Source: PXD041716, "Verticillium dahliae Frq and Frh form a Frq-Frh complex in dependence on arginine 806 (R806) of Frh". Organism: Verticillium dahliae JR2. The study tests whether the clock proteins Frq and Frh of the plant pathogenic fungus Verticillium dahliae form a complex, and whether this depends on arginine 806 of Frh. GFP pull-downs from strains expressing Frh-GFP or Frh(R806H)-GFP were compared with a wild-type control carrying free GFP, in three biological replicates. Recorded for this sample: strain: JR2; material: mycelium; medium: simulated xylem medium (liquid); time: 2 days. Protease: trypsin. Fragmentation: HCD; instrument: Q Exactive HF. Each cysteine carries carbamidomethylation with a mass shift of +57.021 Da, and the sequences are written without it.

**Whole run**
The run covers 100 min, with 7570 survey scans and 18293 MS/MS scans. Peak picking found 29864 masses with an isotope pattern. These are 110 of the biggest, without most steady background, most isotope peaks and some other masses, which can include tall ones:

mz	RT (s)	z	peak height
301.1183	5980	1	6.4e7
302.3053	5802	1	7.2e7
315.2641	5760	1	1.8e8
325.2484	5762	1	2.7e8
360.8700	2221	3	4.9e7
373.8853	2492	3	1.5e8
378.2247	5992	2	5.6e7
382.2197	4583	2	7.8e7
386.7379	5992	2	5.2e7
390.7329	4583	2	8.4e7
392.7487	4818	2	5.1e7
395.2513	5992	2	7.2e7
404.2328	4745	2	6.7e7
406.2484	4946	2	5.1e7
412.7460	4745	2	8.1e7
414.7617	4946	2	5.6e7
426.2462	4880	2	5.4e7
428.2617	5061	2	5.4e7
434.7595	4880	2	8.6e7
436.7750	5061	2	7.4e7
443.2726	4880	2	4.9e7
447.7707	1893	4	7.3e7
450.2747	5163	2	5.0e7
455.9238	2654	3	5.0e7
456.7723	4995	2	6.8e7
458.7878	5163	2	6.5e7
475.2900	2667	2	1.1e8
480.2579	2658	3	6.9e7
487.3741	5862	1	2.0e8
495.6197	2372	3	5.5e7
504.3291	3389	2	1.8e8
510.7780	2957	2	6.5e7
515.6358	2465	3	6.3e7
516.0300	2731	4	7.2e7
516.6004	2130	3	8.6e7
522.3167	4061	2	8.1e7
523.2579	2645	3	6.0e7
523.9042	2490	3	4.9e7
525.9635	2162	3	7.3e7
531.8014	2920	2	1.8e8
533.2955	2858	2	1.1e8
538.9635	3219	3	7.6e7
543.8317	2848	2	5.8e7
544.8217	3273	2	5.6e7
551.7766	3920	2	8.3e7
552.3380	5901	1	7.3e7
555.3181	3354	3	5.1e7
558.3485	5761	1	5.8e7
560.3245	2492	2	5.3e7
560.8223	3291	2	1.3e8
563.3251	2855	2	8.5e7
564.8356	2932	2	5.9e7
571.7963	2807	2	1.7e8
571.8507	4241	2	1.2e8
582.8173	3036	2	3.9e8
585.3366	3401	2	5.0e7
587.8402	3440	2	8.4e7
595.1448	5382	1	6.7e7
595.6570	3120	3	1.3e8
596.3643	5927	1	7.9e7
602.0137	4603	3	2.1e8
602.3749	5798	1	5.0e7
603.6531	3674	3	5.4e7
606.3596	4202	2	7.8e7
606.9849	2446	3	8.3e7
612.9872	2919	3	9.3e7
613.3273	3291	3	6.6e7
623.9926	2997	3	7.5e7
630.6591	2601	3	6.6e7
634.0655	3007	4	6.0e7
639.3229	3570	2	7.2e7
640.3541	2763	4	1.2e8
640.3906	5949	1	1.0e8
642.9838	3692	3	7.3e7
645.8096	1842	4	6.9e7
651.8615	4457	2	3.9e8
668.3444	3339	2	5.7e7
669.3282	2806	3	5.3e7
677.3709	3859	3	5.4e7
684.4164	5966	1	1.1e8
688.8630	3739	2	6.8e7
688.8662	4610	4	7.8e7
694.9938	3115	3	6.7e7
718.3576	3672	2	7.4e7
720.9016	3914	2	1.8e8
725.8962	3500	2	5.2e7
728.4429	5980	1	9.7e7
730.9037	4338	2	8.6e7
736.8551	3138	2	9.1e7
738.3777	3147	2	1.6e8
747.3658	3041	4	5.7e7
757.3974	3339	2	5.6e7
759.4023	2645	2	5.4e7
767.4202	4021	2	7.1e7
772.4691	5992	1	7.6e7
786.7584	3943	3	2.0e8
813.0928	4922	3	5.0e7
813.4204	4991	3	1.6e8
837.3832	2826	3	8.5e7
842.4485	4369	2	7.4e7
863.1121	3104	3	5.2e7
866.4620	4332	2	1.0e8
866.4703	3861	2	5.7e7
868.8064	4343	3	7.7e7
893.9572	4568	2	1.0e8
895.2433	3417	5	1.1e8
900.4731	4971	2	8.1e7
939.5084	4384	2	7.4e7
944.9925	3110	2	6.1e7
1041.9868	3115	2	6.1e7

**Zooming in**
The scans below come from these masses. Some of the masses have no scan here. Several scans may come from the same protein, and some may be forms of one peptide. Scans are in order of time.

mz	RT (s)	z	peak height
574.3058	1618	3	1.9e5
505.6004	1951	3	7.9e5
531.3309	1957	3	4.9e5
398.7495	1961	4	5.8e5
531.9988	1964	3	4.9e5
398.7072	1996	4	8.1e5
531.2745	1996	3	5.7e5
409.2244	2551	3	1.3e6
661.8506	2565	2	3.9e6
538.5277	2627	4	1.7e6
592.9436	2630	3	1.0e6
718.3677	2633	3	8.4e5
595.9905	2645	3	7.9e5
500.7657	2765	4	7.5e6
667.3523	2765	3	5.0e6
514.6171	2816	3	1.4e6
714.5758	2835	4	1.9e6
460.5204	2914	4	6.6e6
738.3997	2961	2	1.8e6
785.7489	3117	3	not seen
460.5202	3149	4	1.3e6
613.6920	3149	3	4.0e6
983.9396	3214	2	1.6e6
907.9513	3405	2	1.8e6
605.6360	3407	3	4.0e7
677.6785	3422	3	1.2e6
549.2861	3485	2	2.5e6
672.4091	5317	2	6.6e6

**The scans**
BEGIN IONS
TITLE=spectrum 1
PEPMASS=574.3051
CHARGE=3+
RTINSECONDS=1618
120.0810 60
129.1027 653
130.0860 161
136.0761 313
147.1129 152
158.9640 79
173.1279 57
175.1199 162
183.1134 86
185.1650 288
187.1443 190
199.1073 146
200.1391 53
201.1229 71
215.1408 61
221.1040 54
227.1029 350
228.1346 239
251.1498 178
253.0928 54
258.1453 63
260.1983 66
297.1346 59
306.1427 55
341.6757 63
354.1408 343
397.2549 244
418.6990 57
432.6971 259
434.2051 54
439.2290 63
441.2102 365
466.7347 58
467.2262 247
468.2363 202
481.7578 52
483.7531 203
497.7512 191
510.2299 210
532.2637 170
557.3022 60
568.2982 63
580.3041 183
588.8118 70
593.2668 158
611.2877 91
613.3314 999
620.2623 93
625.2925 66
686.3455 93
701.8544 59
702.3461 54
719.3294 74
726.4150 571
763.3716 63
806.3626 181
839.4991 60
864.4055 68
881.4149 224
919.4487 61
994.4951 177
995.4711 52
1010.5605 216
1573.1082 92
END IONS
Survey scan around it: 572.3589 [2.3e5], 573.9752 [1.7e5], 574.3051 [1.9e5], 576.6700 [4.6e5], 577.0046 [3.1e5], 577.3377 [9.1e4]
Leading candidate: KEDHTVGNLISEHLK picked at isotope +1 99%
What each peak is: 129.1027 y1-H2O; 130.0860 y1-NH3; 147.1129 y1; 173.1279 int(TV-CO); 183.1134 int(TV-H2O); 200.1391 int(NL-CO); 201.1229 int(TV); 228.1346 int(NL); 251.1498 int(HL); 253.0928 int(DH); 258.1453 b2; 260.1983 y2; 297.1346 b5-H2O(2+); 306.1427 b5(2+); 354.1408 int(DHT); 397.2549 y3; 432.6971 b8-NH3(2+); 441.2102 b8(2+); 467.2262 int(ISEH); 497.7512 b9(2+); 510.2299 b4; 568.2982 precursor-NH3(3+); 593.2668 b5-H2O; 613.3314 y5; 726.4150 y6; 839.4991 y7; 881.4149 b8; 994.4951 b9; 1010.5605 y9

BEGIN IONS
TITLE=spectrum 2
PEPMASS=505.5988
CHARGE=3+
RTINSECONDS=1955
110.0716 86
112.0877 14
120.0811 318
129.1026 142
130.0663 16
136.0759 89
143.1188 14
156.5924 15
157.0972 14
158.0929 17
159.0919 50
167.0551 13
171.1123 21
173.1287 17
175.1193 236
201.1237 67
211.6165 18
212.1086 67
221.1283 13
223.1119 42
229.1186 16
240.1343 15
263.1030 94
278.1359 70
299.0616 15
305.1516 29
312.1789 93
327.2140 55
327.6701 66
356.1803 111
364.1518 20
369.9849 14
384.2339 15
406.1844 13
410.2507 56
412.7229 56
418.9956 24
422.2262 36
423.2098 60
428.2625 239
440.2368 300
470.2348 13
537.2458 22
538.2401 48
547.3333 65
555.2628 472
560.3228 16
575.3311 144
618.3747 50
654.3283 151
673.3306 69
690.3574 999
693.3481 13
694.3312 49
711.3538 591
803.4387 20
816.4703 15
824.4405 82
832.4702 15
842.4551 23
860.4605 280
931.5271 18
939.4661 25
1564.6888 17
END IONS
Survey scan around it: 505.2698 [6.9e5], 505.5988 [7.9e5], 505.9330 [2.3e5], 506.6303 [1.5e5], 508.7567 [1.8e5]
Leading candidate: RGLTFDLGVDQHR picked at isotope +1 99%
What each peak is: 110.0716 H immonium; 112.0877 R-NH3 immonium; 120.0811 F immonium; 129.1026 int(GV-CO); 143.1188 int(GL-CO); 156.5924 y2(2+); 157.0972 int(GV); 158.0929 y1-NH3; 171.1123 int(GL); 175.1193 y1; 201.1237 int(DL-CO); 212.1086 y3-NH3(2+); 229.1186 int(DL); 263.1030 int(FD); 278.1359 y4(2+); 312.1789 y2; 327.2140 b3; 327.6701 y5(2+); 356.1803 y6(2+); 364.1518 int(TFD); 410.2507 b4-H2O; 412.7229 y7(2+); 422.2262 b8-NH3(2+); 423.2098 y3-NH3; 428.2625 b4; 440.2368 y3; 470.2348 y8(2+); 538.2401 y4-NH3; 547.3333 a5; 555.2628 y4; 575.3311 b5; 654.3283 y5; 673.3306 b6-NH3; 690.3574 b6; 693.3481 y6-H2O; 694.3312 y6-NH3; 711.3538 y6; 803.4387 b7; 824.4405 y7; 832.4702 a8; 842.4551 b8-H2O; 860.4605 b8; 939.4661 y8

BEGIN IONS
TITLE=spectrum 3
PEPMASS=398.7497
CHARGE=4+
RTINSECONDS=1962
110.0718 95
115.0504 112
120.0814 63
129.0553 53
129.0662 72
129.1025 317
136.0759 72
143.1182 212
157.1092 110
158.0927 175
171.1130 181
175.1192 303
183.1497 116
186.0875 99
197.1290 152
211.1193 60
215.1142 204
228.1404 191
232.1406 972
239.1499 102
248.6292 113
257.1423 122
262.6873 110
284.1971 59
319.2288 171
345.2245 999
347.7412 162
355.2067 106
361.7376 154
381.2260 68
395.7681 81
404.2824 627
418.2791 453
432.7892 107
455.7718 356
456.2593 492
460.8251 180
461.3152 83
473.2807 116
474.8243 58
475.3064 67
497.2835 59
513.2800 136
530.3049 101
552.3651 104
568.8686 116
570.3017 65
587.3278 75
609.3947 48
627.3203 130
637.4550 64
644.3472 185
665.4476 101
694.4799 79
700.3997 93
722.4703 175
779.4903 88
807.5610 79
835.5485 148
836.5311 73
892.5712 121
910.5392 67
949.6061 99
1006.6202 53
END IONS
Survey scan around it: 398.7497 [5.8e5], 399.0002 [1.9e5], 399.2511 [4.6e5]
Leading candidate: ARKPVIGLLGGGQLGR 99%
What each peak is: 115.0504 int(GG); 143.1182 int(IG-CO); 157.1092 y1-H2O; 158.0927 y1-NH3; 171.1130 int(IG); 175.1192 y1; 186.0875 int(GQ); 197.1290 int(PV); 211.1193 b2-NH3; 215.1142 y2-NH3; 232.1406 y2; 257.1423 y5-NH3(2+); 284.1971 int(IGL); 345.2245 y3; 361.7376 b7(2+); 418.2791 b8(2+); 456.2593 y4-NH3; 473.2807 y4; 474.8243 b9(2+); 513.2800 y5-NH3; 530.3049 y5; 552.3651 b5; 570.3017 y6-NH3; 587.3278 y6; 627.3203 y7-NH3; 637.4550 a6; 644.3472 y7; 665.4476 b6; 722.4703 b7; 807.5610 a8; 835.5485 b8

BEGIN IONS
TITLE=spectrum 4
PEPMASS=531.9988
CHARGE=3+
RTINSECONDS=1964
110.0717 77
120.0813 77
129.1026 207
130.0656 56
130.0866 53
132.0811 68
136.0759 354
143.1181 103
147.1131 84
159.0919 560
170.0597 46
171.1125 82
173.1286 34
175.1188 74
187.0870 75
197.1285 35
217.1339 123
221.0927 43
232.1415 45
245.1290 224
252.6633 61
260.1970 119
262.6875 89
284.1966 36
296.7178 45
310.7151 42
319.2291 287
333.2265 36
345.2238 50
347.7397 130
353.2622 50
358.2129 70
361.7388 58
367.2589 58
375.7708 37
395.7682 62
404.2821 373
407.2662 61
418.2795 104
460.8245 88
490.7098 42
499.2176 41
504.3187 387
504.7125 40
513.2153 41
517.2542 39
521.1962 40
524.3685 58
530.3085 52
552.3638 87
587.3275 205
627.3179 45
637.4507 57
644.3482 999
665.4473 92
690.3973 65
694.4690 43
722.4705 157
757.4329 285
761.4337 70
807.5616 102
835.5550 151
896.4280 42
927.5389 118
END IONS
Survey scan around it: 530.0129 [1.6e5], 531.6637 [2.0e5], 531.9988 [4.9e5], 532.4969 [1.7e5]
Leading candidate: ARKPVIGLLGGGQLGR picked at isotope +2 99%
What each peak is: 175.1188 y1; 232.1415 y2; 284.1966 int(IGL); 333.2265 b6(2+); 345.2238 y3; 361.7388 b7(2+); 418.2795 b8(2+); 524.3685 a5; 530.3085 y5; 552.3638 b5; 587.3275 y6; 627.3179 y7-NH3; 637.4507 a6; 644.3482 y7; 665.4473 b6; 694.4690 a7; 722.4705 b7; 757.4329 y8; 807.5616 a8; 835.5550 b8; 927.5389 y10

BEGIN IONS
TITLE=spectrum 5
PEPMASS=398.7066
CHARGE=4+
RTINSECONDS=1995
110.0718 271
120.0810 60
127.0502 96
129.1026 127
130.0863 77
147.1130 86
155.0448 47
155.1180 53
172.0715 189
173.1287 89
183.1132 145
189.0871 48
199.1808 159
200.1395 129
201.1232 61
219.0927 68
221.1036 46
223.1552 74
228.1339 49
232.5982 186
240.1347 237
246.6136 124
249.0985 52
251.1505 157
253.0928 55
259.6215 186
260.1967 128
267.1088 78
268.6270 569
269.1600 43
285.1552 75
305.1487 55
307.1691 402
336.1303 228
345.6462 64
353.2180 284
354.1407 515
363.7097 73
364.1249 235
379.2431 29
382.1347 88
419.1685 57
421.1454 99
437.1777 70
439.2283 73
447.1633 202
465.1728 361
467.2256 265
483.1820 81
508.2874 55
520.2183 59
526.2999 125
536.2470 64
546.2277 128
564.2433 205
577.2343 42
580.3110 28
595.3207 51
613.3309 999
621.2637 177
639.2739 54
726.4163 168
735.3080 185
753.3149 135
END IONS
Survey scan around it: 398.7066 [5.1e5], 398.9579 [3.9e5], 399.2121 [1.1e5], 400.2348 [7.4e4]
Leading candidate: EDHTVGNLISEHLK 98%
What each peak is: 110.0718 H immonium; 129.1026 y1-H2O; 130.0863 y1-NH3; 147.1130 y1; 172.0715 int(GN); 173.1287 int(TV-CO); 183.1132 int(TV-H2O); 200.1395 int(NL-CO); 201.1232 int(TV); 223.1552 int(HL-CO); 228.1339 int(NL); 249.0985 int(EH-H2O); 251.1505 int(HL); 253.0928 int(DH); 260.1967 y2; 267.1088 int(EH); 285.1552 int(GNL); 307.1691 y5(2+); 354.1407 a3; 363.7097 y6(2+); 364.1249 b3-H2O; 379.2431 y3-H2O; 382.1347 b3; 465.1728 b4-H2O; 467.2256 int(ISEH); 483.1820 b4; 508.2874 y4-H2O; 526.2999 y4; 564.2433 b5-H2O; 595.3207 y5-H2O; 613.3309 y5; 621.2637 b6-H2O; 639.2739 b6; 726.4163 y6; 735.3080 b7-H2O; 753.3149 b7

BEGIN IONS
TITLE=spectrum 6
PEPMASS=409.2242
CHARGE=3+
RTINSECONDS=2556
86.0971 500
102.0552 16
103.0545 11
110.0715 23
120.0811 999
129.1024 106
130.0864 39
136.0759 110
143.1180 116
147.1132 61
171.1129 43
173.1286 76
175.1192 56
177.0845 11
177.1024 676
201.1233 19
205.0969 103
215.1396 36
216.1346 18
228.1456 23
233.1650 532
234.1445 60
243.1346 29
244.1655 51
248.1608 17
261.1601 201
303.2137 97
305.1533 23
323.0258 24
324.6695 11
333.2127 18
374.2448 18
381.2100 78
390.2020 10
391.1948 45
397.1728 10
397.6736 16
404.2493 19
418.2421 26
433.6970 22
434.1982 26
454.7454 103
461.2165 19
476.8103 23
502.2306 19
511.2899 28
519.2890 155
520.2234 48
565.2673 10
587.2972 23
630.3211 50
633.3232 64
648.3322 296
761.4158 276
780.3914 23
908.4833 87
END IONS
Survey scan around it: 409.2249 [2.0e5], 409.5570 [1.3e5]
Leading candidate: GFIFLETDRK 99%
What each peak is: 86.0971 L/I immonium; 102.0552 E immonium; 120.0811 F immonium; 129.1024 y1-H2O; 130.0864 y1-NH3; 147.1132 y1; 177.1024 a2; 205.0969 b2; 215.1396 int(LE-CO); 233.1650 int(FI-CO); 243.1346 int(LE); 261.1601 int(FI); 303.2137 y2; 324.6695 y5(2+); 374.2448 int(IFL); 381.2100 y6(2+); 390.2020 int(FLE); 418.2421 y3; 454.7454 y7(2+); 511.2899 y8(2+); 519.2890 y4; 630.3211 y5-H2O; 648.3322 y5; 761.4158 y6; 908.4833 y7

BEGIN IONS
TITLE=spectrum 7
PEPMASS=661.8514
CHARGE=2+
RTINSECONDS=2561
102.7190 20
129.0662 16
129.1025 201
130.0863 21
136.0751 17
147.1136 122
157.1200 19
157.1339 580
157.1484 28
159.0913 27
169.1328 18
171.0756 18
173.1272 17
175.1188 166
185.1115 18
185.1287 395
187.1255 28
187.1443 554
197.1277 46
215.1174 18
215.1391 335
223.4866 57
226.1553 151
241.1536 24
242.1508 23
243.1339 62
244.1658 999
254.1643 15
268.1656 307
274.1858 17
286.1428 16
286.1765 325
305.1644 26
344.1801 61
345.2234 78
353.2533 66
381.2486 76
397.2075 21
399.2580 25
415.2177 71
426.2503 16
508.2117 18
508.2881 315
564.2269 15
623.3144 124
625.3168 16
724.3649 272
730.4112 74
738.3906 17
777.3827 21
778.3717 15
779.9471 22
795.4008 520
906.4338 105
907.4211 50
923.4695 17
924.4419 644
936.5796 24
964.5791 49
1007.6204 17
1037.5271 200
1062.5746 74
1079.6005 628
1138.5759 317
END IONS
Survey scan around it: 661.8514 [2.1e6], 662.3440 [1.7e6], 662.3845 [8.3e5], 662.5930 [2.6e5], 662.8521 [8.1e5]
Leading candidate: AITLEATDYAVR 99%
What each peak is: 136.0751 Y immonium; 157.1339 a2; 175.1188 y1; 185.1287 b2; 187.1443 int(IT-CO); 197.1277 int(IT-H2O); 215.1391 int(IT); 243.1339 int(LE); 268.1656 b3-H2O; 274.1858 y2; 286.1765 b3; 344.1801 int(TLE); 345.2234 y3; 381.2486 b4-H2O; 399.2580 b4; 415.2177 int(TLEA); 508.2881 y4; 623.3144 y5; 724.3649 y6; 777.3827 y7-H2O; 778.3717 y7-NH3; 795.4008 y7; 906.4338 y8-H2O; 907.4211 y8-NH3; 924.4419 y8; 1037.5271 y9; 1138.5759 y10

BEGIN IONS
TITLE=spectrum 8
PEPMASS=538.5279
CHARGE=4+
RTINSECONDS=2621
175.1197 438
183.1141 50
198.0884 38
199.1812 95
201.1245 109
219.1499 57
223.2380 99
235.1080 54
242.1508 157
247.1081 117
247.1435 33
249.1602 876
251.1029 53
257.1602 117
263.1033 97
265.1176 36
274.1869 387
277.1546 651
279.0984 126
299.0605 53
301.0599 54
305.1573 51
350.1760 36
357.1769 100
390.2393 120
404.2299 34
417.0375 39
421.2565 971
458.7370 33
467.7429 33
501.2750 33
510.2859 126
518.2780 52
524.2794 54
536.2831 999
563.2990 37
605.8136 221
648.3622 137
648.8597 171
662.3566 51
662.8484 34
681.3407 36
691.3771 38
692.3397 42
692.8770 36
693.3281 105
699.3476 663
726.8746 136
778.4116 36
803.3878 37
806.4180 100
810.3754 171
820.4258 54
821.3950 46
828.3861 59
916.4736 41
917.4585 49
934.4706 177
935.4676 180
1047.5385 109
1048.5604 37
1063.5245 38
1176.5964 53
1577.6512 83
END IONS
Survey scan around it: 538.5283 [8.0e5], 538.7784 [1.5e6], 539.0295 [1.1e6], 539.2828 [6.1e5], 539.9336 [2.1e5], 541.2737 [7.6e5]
Leading candidate: YLLQDKPHGTGIEYDFVR 99%
What each peak is: 175.1197 y1; 219.1499 int(FV-CO); 235.1080 int(DF-CO); 242.1508 int(LQ); 247.1435 int(FV); 249.1602 a2; 251.1029 int(YD-CO); 257.1602 y2-NH3; 263.1033 int(DF); 274.1869 y2; 277.1546 b2; 279.0984 int(YD); 350.1760 y5(2+); 357.1769 int(LQD); 390.2393 b3; 404.2299 y3-NH3; 421.2565 y3; 501.2750 b4-NH3; 518.2780 y4-H2O; 536.2831 y4; 605.8136 b11(2+); 662.3566 b12(2+); 681.3407 y5-H2O; 699.3476 y5; 726.8746 b13(2+); 810.3754 y6-H2O; 828.3861 y6

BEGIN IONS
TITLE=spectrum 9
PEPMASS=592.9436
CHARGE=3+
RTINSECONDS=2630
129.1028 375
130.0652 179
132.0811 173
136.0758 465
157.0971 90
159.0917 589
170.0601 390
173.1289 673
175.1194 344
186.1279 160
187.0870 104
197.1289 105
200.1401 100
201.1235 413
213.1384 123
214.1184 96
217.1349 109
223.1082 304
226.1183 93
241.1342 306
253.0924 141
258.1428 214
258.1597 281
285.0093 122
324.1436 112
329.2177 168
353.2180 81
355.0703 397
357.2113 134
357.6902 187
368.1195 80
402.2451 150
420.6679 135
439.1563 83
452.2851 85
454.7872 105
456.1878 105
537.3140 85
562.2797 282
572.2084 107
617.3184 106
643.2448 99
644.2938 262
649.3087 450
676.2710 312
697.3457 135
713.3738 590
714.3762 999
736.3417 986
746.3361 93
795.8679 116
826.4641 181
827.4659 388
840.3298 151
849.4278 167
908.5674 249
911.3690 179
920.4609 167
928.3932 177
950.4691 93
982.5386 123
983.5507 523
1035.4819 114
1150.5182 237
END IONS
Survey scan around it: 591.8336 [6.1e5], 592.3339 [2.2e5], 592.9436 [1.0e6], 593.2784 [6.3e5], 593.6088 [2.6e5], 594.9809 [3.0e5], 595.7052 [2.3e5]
Leading candidate: WVGFHDDALSSCNLR 99%
What each peak is: 159.0917 W immonium; 175.1194 y1; 258.1597 a2; 368.1195 int(HDD); 402.2451 y3; 439.1563 int(HDDA); 562.2797 y4; 644.2938 y11(2+); 649.3087 y5; 736.3417 y6; 746.3361 y13(2+); 795.8679 y14(2+); 849.4278 y7; 920.4609 y8; 928.3932 b8; 1035.4819 y9; 1150.5182 y10

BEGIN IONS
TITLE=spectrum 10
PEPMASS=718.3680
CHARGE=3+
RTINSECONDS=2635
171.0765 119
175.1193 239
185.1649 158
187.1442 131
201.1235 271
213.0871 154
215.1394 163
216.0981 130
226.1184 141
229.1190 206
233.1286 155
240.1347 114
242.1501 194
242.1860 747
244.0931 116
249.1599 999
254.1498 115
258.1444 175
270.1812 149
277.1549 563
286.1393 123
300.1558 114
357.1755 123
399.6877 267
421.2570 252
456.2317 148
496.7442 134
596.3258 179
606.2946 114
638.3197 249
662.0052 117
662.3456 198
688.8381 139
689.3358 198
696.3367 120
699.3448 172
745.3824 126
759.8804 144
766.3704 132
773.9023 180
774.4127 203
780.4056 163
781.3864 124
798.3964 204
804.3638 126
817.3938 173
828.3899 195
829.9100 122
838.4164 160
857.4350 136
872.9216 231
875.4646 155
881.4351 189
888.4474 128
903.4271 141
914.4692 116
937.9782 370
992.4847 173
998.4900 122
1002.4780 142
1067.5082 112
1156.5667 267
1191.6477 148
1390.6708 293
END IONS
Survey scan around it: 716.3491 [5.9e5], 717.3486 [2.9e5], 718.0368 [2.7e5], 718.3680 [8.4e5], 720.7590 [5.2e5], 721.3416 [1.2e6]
Leading candidate: YLLQDKPHGTGIEYDFVR picked at isotope +2 99%
What each peak is: 175.1193 y1; 216.0981 int(GTG); 249.1599 a2; 277.1549 b2; 300.1558 int(GIE); 357.1755 int(LQD); 421.2570 y3; 638.3197 y11-H2O(2+); 662.3456 b12(2+); 699.3448 y5; 759.8804 y13(2+); 817.3938 y14(2+); 828.3899 y6; 872.9216 y15-NH3(2+); 881.4351 y15(2+); 937.9782 y16(2+); 998.4900 y8; 1156.5667 y10; 1390.6708 y12

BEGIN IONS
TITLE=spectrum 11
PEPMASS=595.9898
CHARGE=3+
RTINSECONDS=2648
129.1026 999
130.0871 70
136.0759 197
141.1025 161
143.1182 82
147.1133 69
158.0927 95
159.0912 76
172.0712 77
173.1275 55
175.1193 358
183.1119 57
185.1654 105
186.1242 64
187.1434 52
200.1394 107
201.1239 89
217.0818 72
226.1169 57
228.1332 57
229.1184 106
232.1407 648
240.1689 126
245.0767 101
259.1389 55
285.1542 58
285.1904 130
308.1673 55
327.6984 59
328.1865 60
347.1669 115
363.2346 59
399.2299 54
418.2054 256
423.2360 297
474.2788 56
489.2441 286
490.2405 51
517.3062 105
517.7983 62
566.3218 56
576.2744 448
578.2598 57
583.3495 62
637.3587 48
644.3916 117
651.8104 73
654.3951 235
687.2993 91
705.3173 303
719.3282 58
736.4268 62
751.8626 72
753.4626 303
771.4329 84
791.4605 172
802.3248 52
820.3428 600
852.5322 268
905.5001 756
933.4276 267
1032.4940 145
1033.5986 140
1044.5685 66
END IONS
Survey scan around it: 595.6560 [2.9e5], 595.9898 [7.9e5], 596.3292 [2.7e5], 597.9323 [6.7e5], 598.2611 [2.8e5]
Leading candidate: GKGLLNAVVIDESAAN(+0.98)GR picked at isotope +1 80%; else another sequence or form 20%
What each peak is: 158.0927 y1-NH3; 175.1193 y1; 186.1242 b2; 200.1394 int(LN-CO); 201.1239 int(ID-CO); 217.0818 int(ES); 226.1169 b3-NH3; 228.1332 int(LN); 229.1184 int(ID); 232.1407 y2; 245.0767 int(DE); 285.1542 int(NAV); 327.6984 b7(2+); 328.1865 int(VID); 347.1669 y3; 418.2054 y4; 489.2441 y5; 576.2744 y6; 654.3951 b7; 705.3173 y7; 753.4626 b8; 820.3428 y8; 852.5322 b9; 933.4276 y9; 1032.4940 y10

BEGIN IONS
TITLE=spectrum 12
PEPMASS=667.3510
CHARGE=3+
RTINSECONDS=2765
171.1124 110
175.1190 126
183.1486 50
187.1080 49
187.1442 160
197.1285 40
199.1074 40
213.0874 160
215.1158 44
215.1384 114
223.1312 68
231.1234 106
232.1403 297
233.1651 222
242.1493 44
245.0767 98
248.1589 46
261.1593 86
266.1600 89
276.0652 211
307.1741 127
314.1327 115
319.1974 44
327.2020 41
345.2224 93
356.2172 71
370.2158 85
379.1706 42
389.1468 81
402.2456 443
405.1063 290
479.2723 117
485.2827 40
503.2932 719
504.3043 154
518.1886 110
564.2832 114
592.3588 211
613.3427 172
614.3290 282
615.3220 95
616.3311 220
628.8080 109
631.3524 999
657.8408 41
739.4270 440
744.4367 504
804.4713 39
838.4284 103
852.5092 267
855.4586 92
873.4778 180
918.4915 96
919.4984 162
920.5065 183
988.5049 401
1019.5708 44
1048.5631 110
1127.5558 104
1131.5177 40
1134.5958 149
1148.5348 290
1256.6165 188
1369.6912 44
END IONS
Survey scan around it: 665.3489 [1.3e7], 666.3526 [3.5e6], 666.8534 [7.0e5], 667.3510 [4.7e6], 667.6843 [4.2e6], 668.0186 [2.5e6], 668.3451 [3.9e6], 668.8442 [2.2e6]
Leading candidate: KHNVLFICDEIQTGIGR 99%
What each peak is: 171.1124 int(GI); 175.1190 y1; 215.1158 y2-NH3; 232.1403 y2; 233.1651 int(LF-CO); 242.1493 int(IQ); 245.0767 int(DE); 261.1593 int(LF); 266.1600 b2; 276.0652 int(CD); 307.1741 y6-H2O(2+); 327.2020 int(NVL); 345.2224 y3; 370.2158 b6(2+); 389.1468 int(ICD); 402.2456 y4; 405.1063 int(CDE); 479.2723 b4; 485.2827 y5-H2O; 503.2932 y5; 518.1886 int(ICDE); 564.2832 b9(2+); 592.3588 b5; 613.3427 y6-H2O; 614.3290 y6-NH3; 628.8080 b10(2+); 631.3524 y6; 739.4270 b6; 744.4367 y7; 852.5092 b7; 873.4778 y8; 988.5049 y9; 1127.5558 b9; 1131.5177 y10-NH3; 1148.5348 y10; 1256.6165 b10; 1369.6912 b11

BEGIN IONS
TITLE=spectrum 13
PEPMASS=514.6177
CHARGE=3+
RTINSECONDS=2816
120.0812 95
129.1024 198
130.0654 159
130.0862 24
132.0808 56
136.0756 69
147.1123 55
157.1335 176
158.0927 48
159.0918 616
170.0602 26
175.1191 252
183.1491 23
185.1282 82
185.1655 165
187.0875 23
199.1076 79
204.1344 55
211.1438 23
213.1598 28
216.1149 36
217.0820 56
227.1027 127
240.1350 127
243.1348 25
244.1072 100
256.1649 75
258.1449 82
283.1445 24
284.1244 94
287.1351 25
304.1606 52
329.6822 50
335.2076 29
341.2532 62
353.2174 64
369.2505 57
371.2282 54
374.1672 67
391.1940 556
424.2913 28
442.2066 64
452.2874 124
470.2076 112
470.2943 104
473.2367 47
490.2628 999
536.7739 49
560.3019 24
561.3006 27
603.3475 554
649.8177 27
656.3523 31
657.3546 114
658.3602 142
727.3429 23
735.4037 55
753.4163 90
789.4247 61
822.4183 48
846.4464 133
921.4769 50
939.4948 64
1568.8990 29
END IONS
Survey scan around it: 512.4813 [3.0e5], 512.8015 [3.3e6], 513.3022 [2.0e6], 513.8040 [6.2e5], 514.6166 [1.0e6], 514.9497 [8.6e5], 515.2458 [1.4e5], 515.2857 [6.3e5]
Leading candidate: EKLVPEGWLVSER 99%
What each peak is: 158.0927 y1-NH3; 159.0918 W immonium; 175.1191 y1; 185.1655 int(LV-CO); 199.1076 int(PE-CO); 213.1598 int(LV); 216.1149 int(GW-CO); 217.0820 int(SE); 227.1027 int(PE); 240.1350 b2-H2O; 244.1072 int(GW); 258.1449 b2; 284.1244 int(PEG); 287.1351 y2-NH3; 304.1606 y2; 341.2532 int(KLV); 353.2174 b3-H2O; 371.2282 b3; 374.1672 y3-NH3; 391.1940 y3; 452.2874 b4-H2O; 470.2943 b4; 473.2367 y4-NH3; 490.2628 y4; 536.7739 y9(2+); 603.3475 y5; 735.4037 b7-H2O; 753.4163 b7; 789.4247 y6; 846.4464 y7; 921.4769 b8-H2O; 939.4948 b8

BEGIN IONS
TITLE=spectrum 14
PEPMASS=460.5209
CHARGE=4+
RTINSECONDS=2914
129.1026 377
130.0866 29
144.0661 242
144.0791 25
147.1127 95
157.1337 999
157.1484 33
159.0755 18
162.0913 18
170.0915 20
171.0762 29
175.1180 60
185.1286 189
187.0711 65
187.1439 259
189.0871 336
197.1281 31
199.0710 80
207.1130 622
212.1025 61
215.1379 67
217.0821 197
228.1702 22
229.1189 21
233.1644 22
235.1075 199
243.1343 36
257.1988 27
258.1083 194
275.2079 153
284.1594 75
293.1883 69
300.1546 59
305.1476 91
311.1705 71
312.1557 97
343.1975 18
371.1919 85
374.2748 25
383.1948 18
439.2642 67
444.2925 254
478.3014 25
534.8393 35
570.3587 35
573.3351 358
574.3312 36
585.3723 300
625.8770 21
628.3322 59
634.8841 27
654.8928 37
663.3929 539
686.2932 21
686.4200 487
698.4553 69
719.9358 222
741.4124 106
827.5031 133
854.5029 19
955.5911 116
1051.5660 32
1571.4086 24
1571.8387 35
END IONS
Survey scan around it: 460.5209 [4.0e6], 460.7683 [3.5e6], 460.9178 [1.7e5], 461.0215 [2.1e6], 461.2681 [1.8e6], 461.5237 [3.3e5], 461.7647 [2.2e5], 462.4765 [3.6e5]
Leading candidate: AIDTIGEALKELPNVKK 99%
What each peak is: 129.1026 y1-H2O; 130.0866 y1-NH3; 147.1127 y1; 157.1337 a2; 185.1286 b2; 257.1988 y2-H2O; 258.1083 int(GEA); 275.2079 y2; 293.1883 y5(2+); 300.1546 b3; 311.1705 int(PNV); 371.1919 int(IGEA); 374.2748 y3; 383.1948 b4-H2O; 439.2642 int(PNVK); 478.3014 y8(2+); 534.8393 y9(2+); 570.3587 y10(2+); 585.3723 y5; 625.8770 y11-H2O(2+); 634.8841 y11(2+); 663.3929 y12(2+); 698.4553 y6; 719.9358 y13(2+); 827.5031 y7; 955.5911 y8

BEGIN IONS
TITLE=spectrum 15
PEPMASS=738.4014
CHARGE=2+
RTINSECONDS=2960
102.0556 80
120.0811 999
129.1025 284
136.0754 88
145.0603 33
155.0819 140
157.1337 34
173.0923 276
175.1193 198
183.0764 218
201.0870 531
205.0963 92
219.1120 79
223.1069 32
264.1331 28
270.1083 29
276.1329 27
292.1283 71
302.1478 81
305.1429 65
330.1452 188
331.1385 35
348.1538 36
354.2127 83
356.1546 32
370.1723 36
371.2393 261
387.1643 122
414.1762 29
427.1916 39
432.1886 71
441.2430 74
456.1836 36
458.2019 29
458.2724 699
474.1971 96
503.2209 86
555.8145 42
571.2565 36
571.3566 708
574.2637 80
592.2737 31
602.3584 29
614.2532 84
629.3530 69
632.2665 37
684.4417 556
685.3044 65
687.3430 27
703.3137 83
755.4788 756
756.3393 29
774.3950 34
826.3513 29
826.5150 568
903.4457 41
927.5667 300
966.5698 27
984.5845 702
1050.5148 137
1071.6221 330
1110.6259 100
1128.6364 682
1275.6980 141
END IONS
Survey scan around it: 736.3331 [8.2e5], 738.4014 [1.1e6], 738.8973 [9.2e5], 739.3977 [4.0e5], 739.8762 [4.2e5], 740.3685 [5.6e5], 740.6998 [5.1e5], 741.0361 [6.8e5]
Leading candidate: EAFGSGTAAIISPVR 99%
What each peak is: 102.0556 a1; 120.0811 F immonium; 145.0603 int(GS); 173.0923 a2; 175.1193 y1; 183.0764 b2-H2O; 201.0870 b2; 205.0963 int(FG); 219.1120 int(AF); 276.1329 int(AFG); 292.1283 int(FGS); 330.1452 b3-H2O; 348.1538 b3; 354.2127 y3-NH3; 371.2393 y3; 387.1643 b4-H2O; 441.2430 y4-NH3; 458.2724 y4; 474.1971 b5-H2O; 555.8145 y12-H2O(2+); 571.3566 y5; 629.3530 y13-H2O(2+); 632.2665 b7-H2O; 684.4417 y6; 755.4788 y7; 826.5150 y8; 927.5667 y9; 966.5698 y10-H2O; 984.5845 y10; 1071.6221 y11; 1110.6259 y12-H2O; 1128.6364 y12; 1275.6980 y13

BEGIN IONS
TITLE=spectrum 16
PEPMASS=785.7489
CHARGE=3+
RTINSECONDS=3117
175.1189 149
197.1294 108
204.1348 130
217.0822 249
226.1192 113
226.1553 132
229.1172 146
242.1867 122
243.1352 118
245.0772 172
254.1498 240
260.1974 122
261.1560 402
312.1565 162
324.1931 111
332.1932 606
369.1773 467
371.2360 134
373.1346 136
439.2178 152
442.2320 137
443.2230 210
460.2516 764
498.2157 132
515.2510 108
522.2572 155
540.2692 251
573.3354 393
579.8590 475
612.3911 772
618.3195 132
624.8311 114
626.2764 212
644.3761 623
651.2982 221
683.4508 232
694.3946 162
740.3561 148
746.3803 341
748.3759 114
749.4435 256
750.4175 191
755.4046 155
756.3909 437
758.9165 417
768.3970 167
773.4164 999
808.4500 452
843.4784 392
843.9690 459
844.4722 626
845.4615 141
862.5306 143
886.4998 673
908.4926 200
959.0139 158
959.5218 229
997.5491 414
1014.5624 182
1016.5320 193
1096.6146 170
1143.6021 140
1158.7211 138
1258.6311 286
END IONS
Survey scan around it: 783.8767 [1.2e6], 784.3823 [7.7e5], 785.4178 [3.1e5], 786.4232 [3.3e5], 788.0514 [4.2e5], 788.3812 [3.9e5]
Leading candidate: (-17.03)-QVLDTEAVENDPAKLHPVLQR 99%
What each peak is: 175.1189 y1; 324.1931 b3; 439.2178 b4; 522.2572 b5-H2O; 540.2692 b5; 579.8590 y10(2+); 612.3911 y5; 651.2982 b6-H2O; 694.3946 y12(2+); 740.3561 b7; 749.4435 y6; 758.9165 y13(2+); 808.4500 y14(2+); 843.9690 y15(2+); 844.4722 y15(2+) 13C; 862.5306 y7; 908.4926 y16(2+); 959.0139 y17(2+); 959.5218 y17(2+) 13C; 1016.5320 y18(2+); 1158.7211 y10
Apparently also in the isolation window: LKASLVACPGVDEQLEALQAGGK (3+, m/z 785.42): 204.1348 y2; 242.1867 b2; 261.1560 y3; 332.1932 y4; 460.2516 y5; 573.3354 y6; 644.3761 y7; 683.4508 b7; 773.4164 y8; 843.4784 b8; 886.4998 y9; 997.5491 b10; 1014.5624 y10; 1096.6146 b11; 1143.6021 y11; 1258.6311 y12

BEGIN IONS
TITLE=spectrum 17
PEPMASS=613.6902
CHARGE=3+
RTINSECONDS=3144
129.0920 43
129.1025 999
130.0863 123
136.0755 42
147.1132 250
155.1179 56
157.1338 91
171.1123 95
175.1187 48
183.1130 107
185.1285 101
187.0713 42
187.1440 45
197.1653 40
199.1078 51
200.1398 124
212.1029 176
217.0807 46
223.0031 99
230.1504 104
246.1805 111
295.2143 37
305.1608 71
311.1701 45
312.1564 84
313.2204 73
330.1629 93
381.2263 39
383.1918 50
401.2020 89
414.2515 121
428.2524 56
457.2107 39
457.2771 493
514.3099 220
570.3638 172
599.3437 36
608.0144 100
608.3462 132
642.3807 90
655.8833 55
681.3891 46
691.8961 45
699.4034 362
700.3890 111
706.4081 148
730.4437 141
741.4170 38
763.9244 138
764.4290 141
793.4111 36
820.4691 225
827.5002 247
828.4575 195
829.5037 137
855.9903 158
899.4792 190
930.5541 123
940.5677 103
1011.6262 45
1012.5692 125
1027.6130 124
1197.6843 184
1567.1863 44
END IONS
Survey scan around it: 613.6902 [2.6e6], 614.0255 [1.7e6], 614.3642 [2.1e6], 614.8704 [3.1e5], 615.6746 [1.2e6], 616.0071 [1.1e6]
Leading candidate: KAIDTIGEALKELPNVK 99%
What each peak is: 129.1025 y1-H2O; 130.0863 y1-NH3; 147.1132 y1; 157.1338 int(AI-CO); 171.1123 int(IG); 183.1130 b2-NH3; 185.1285 int(AI); 187.0713 int(GE); 200.1398 b2; 212.1029 int(PN); 217.0807 int(DT); 246.1805 y2; 295.2143 b3-H2O; 311.1701 int(PNV); 313.2204 b3; 401.2020 int(AIDT); 414.2515 y7(2+); 428.2524 b4; 457.2771 y4; 570.3638 y5; 599.3437 y11(2+); 608.0144 precursor-NH3(3+); 608.3462 precursor-NH3(3+) 13C; 642.3807 b6; 655.8833 y12(2+); 681.3891 b7-H2O; 691.8961 b13(2+); 699.4034 b7; 706.4081 y13(2+); 763.9244 y14(2+); 764.4290 y14(2+) 13C; 820.4691 y15(2+); 827.5002 y7; 828.4575 b8; 855.9903 y16(2+); 899.4792 b9; 940.5677 y8; 1011.6262 y9; 1012.5692 b10; 1197.6843 y11

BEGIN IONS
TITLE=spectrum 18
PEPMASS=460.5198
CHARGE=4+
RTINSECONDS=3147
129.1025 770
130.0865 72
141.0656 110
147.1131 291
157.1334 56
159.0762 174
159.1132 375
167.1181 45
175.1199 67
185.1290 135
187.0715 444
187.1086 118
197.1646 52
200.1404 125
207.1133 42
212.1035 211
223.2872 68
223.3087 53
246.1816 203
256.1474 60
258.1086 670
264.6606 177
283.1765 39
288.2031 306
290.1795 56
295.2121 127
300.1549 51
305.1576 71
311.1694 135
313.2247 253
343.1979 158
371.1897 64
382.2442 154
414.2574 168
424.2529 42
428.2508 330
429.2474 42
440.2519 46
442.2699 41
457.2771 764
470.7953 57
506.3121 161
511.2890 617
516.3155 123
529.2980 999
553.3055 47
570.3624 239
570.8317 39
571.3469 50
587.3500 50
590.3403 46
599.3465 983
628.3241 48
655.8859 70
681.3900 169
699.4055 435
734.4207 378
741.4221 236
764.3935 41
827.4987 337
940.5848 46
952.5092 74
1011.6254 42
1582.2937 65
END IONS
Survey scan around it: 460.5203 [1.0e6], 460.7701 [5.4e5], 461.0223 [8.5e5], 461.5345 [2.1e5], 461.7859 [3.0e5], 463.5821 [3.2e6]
The same neutral mass as scan 17, at another charge and at about the same time. Shared peaks include that scan's y4, y5, y7, y7(2+), y8, y9, y11(2+) and y12(2+).
Leading candidate: KAIDTIGEALKELPNVK 99%
What each peak is: 129.1025 y1-H2O; 130.0865 y1-NH3; 147.1131 y1; 157.1334 int(AI-CO); 159.0762 int(GE-CO); 185.1290 int(AI); 187.0715 int(GE); 200.1404 b2; 212.1035 int(PN); 246.1816 y2; 256.1474 b5-H2O(2+); 258.1086 int(GEA); 295.2121 b3-H2O; 300.1549 int(AID); 311.1694 int(PNV); 313.2247 b3; 343.1979 y3-NH3; 414.2574 y7(2+); 424.2529 int(LPNV); 428.2508 b4; 440.2519 y4-NH3; 442.2699 int(EALK); 457.2771 y4; 470.7953 y8(2+); 506.3121 y9(2+); 511.2890 b5-H2O; 529.2980 b5; 570.3624 y5; 570.8317 b11(2+); 590.3403 y11-H2O(2+); 599.3465 y11(2+); 655.8859 y12(2+); 681.3900 b7-H2O; 699.4055 b7; 827.4987 y7; 940.5848 y8; 1011.6254 y9

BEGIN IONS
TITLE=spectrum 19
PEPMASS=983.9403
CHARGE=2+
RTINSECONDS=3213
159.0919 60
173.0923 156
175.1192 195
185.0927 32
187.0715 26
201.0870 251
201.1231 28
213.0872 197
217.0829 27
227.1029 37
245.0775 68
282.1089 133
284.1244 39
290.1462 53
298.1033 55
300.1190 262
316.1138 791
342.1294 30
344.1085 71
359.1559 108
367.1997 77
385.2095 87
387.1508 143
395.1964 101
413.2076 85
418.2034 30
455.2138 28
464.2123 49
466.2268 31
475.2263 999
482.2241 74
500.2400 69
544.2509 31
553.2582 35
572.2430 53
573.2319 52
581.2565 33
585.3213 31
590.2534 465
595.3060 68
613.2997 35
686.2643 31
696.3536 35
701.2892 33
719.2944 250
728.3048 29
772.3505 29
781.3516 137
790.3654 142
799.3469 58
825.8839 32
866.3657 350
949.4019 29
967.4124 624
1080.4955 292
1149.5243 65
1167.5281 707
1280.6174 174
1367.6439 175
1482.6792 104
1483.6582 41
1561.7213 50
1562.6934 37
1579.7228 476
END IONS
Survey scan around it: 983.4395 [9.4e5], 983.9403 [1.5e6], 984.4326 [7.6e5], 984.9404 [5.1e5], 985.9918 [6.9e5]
Leading candidate: AEDAPDSLSLTFEN(+0.98)GQDR picked at isotope +1 90%
What each peak is: 173.0923 a2; 175.1192 y1; 185.0927 int(PD-CO); 187.0715 int(DA); 201.0870 b2; 201.1231 int(SL); 213.0872 int(PD); 217.0829 int(ED-CO); 245.0775 int(ED); 282.1089 int(PDS-H2O); 284.1244 int(DAP); 290.1462 y2; 298.1033 b3-H2O; 300.1190 int(PDS); 316.1138 b3; 359.1559 a4; 387.1508 b4; 418.2034 y3; 475.2263 y4; 572.2430 y5-H2O; 573.2319 y5-NH3; 590.2534 y5; 686.2643 b7; 701.2892 y6-H2O; 719.2944 y6; 790.3654 y14(2+); 799.3469 b8; 825.8839 y15(2+); 866.3657 y7; 949.4019 y8-H2O; 967.4124 y8; 1080.4955 y9; 1149.5243 y10-H2O; 1167.5281 y10; 1280.6174 y11; 1367.6439 y12; 1482.6792 y13; 1561.7213 y14-H2O; 1562.6934 y14-NH3; 1579.7228 y14

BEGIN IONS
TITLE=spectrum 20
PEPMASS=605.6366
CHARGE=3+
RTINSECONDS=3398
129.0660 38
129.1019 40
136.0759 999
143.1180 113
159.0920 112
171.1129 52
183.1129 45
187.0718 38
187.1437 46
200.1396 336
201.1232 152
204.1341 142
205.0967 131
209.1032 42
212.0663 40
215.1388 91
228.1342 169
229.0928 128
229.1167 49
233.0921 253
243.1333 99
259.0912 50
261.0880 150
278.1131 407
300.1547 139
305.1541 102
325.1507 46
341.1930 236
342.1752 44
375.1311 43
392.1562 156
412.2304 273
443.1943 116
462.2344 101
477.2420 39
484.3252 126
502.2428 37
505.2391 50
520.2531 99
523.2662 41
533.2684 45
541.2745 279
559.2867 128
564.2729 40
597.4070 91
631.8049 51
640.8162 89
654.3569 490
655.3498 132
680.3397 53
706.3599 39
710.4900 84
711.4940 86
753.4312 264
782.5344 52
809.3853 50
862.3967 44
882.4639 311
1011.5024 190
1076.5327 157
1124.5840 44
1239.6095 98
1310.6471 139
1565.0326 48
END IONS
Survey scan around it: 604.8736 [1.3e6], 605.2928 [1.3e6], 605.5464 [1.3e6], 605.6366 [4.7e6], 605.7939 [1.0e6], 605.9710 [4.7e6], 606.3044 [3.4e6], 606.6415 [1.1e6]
Leading candidate: YNNIADLEEVLEAHGK 99%
What each peak is: 129.1019 y1-H2O; 136.0759 Y immonium; 187.0718 int(AD); 200.1396 int(NI-CO); 201.1232 int(DL-CO); 204.1341 y2; 209.1032 int(AH); 215.1388 int(LE-CO); 228.1342 int(NI); 229.0928 int(NN); 229.1167 int(DL); 243.1333 int(LE); 259.0912 int(EE); 261.0880 b2-NH3; 278.1131 b2; 300.1547 int(IAD); 341.1930 y3; 342.1752 int(NNI); 375.1311 b3-NH3; 392.1562 b3; 412.2304 y4; 477.2420 a4; 505.2391 b4; 523.2662 y5-H2O; 541.2745 y5; 654.3569 y6; 753.4312 y7; 882.4639 y8; 1011.5024 y9; 1124.5840 y10; 1239.6095 y11; 1310.6471 y12

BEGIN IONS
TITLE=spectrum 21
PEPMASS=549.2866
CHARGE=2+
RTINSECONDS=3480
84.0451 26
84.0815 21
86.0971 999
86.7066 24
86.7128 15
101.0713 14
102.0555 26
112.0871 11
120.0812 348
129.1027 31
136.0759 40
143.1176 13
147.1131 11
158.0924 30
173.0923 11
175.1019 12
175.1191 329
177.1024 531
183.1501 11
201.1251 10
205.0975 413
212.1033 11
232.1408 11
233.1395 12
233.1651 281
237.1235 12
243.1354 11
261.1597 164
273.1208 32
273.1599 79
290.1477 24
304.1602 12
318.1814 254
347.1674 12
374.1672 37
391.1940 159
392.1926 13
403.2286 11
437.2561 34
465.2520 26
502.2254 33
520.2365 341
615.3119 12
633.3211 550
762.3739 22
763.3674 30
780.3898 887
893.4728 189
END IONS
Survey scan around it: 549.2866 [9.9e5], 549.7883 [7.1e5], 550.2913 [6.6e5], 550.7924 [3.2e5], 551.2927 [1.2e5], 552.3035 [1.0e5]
Compared with scan 6, this peptide measures about 128.09 Da lighter. The peaks in common include scan 6's b2. Shifted by that mass: scan 6's y2 to 175.1191 (y1 here), y3 to 290.1477 (y2 here), y4 to 391.1940 (y3 here), y5 to 520.2365 (y4 here), y6 to 633.3211 (y5 here).
Leading candidate: GFIFLETDR 99%
What each peak is: 84.0451 E-H2O immonium; 86.0971 L/I immonium; 102.0555 E immonium; 112.0871 R-NH3 immonium; 120.0812 F immonium; 158.0924 y1-NH3; 175.1191 y1; 177.1024 a2; 205.0975 b2; 233.1651 int(FI-CO); 243.1354 int(LE); 261.1597 int(FI); 273.1208 y2-NH3; 290.1477 y2; 318.1814 b3; 374.1672 y3-NH3; 391.1940 y3; 437.2561 a4; 465.2520 b4; 502.2254 y4-H2O; 520.2365 y4; 615.3119 y5-H2O; 633.3211 y5; 762.3739 y6-H2O; 763.3674 y6-NH3; 780.3898 y6; 893.4728 y7

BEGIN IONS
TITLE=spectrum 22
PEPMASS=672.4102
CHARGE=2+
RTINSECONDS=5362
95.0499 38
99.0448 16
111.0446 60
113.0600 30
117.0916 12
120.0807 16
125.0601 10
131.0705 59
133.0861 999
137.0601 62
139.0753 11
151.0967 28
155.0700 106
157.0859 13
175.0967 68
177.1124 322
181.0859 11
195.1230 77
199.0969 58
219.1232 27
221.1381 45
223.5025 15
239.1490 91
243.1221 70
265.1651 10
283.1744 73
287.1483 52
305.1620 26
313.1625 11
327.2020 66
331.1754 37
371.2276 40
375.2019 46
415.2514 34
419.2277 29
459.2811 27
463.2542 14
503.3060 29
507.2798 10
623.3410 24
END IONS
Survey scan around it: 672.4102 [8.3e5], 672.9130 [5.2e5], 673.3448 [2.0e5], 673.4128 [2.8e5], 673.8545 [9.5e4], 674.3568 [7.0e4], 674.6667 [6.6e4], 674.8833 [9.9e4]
Leading candidate: not identified

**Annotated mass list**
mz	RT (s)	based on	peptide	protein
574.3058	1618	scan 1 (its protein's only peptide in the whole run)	KEDHTVGNLISEHLK picked at isotope +1	DNA-directed RNA polymerase RBP11-like dimerisation domain-containing protein (A0A2J8DV98) (rests on one peptide)
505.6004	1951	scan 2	RGLTFDLGVDQHR picked at isotope +1	Amidohydrolase-related domain-containing protein (A0A366P0L2)
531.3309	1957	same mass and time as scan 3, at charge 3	ARKPVIGLLGGGQLGR	Phosphoribosylaminoimidazole carboxylase (A0AA44WHY9)
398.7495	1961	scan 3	ARKPVIGLLGGGQLGR	Phosphoribosylaminoimidazole carboxylase (A0AA44WHY9)
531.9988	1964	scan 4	ARKPVIGLLGGGQLGR picked at isotope +2	Phosphoribosylaminoimidazole carboxylase (A0AA44WHY9)
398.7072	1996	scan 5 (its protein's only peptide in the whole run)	EDHTVGNLISEHLK	DNA-directed RNA polymerase RBP11-like dimerisation domain-containing protein (A0A2J8DV98) (rests on one peptide)
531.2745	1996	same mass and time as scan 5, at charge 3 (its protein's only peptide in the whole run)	EDHTVGNLISEHLK	DNA-directed RNA polymerase RBP11-like dimerisation domain-containing protein (A0A2J8DV98) (rests on one peptide)
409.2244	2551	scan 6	GFIFLETDRK	Amidohydrolase-related domain-containing protein (A0A366P0L2)
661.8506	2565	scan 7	AITLEATDYAVR	Branched-chain-amino-acid aminotransferase (A0A2J8DJJ2)
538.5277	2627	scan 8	YLLQDKPHGTGIEYDFVR	Amidohydrolase-related domain-containing protein (A0A366P0L2)
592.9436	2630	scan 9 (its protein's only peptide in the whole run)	WVGFHDDALSSCNLR	Uncharacterized protein (A0AA45AQG4) (rests on one peptide)
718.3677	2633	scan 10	YLLQDKPHGTGIEYDFVR picked at isotope +2	Amidohydrolase-related domain-containing protein (A0A366P0L2)
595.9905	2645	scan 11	GKGLLNAVVIDESAAN(+0.98)GR picked at isotope +1 (uncertain)	Ornithine aminotransferase (A0A2J8F4Y4), if the peptide is right
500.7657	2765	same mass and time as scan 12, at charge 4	KHNVLFICDEIQTGIGR	Ornithine aminotransferase (A0A2J8F4Y4)
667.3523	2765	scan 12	KHNVLFICDEIQTGIGR	Ornithine aminotransferase (A0A2J8F4Y4)
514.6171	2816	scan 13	EKLVPEGWLVSER	Branched-chain-amino-acid aminotransferase (A0A2J8DJJ2)
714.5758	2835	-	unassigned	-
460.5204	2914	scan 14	AIDTIGEALKELPNVKK	Ornithine aminotransferase (A0A2J8F4Y4)
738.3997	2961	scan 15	EAFGSGTAAIISPVR	Branched-chain-amino-acid aminotransferase (A0A2J8DJJ2)
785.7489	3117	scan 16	(-17.03)-QVLDTEAVENDPAKLHPVLQR	PCI domain-containing protein (A0A2J8D104)
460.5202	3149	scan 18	KAIDTIGEALKELPNVK	Ornithine aminotransferase (A0A2J8F4Y4)
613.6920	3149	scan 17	KAIDTIGEALKELPNVK	Ornithine aminotransferase (A0A2J8F4Y4)
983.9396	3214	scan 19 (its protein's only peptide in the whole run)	AEDAPDSLSLTFEN(+0.98)GQDR picked at isotope +1	DNA sliding clamp PCNA (A0A444S3J5) (rests on one peptide)
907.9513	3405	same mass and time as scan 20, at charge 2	YNNIADLEEVLEAHGK	Ornithine aminotransferase (A0A2J8F4Y4)
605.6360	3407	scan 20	YNNIADLEEVLEAHGK	Ornithine aminotransferase (A0A2J8F4Y4)
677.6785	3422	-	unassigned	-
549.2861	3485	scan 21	GFIFLETDR	Amidohydrolase-related domain-containing protein (A0A366P0L2)
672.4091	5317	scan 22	probably an ethoxylated polymer, in a series with steps of C2H4O	-

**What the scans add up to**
- Scans 1 and 5: 2 peptides of DNA-directed RNA polymerase RBP11-like dimerisation domain-containing protein (BJF96_g5999, A0A2J8DV98). These scans cover residues 37-51 of its 126 residues.
- Scans 2, 6, 8, 10 and 21: 4 peptides of Amidohydrolase-related domain-containing protein (VDGE_08684, A0A366P0L2). These scans cover residues 52-61, 146-163 and 171-183 of its 353 residues.
- Scans 7, 13 and 15: 3 peptides of Branched-chain-amino-acid aminotransferase (BJF96_g2961, A0A2J8DJJ2). These scans cover residues 224-235, 324-336 and 354-368 of its 416 residues.
- Scans 12, 14, 17, 18 and 20: 4 peptides of Ornithine aminotransferase (BJF96_g1823, A0A2J8F4Y4). These scans cover residues 201-216, 249-265 and 423-440 of its 444 residues. Scan 11 may belong here too.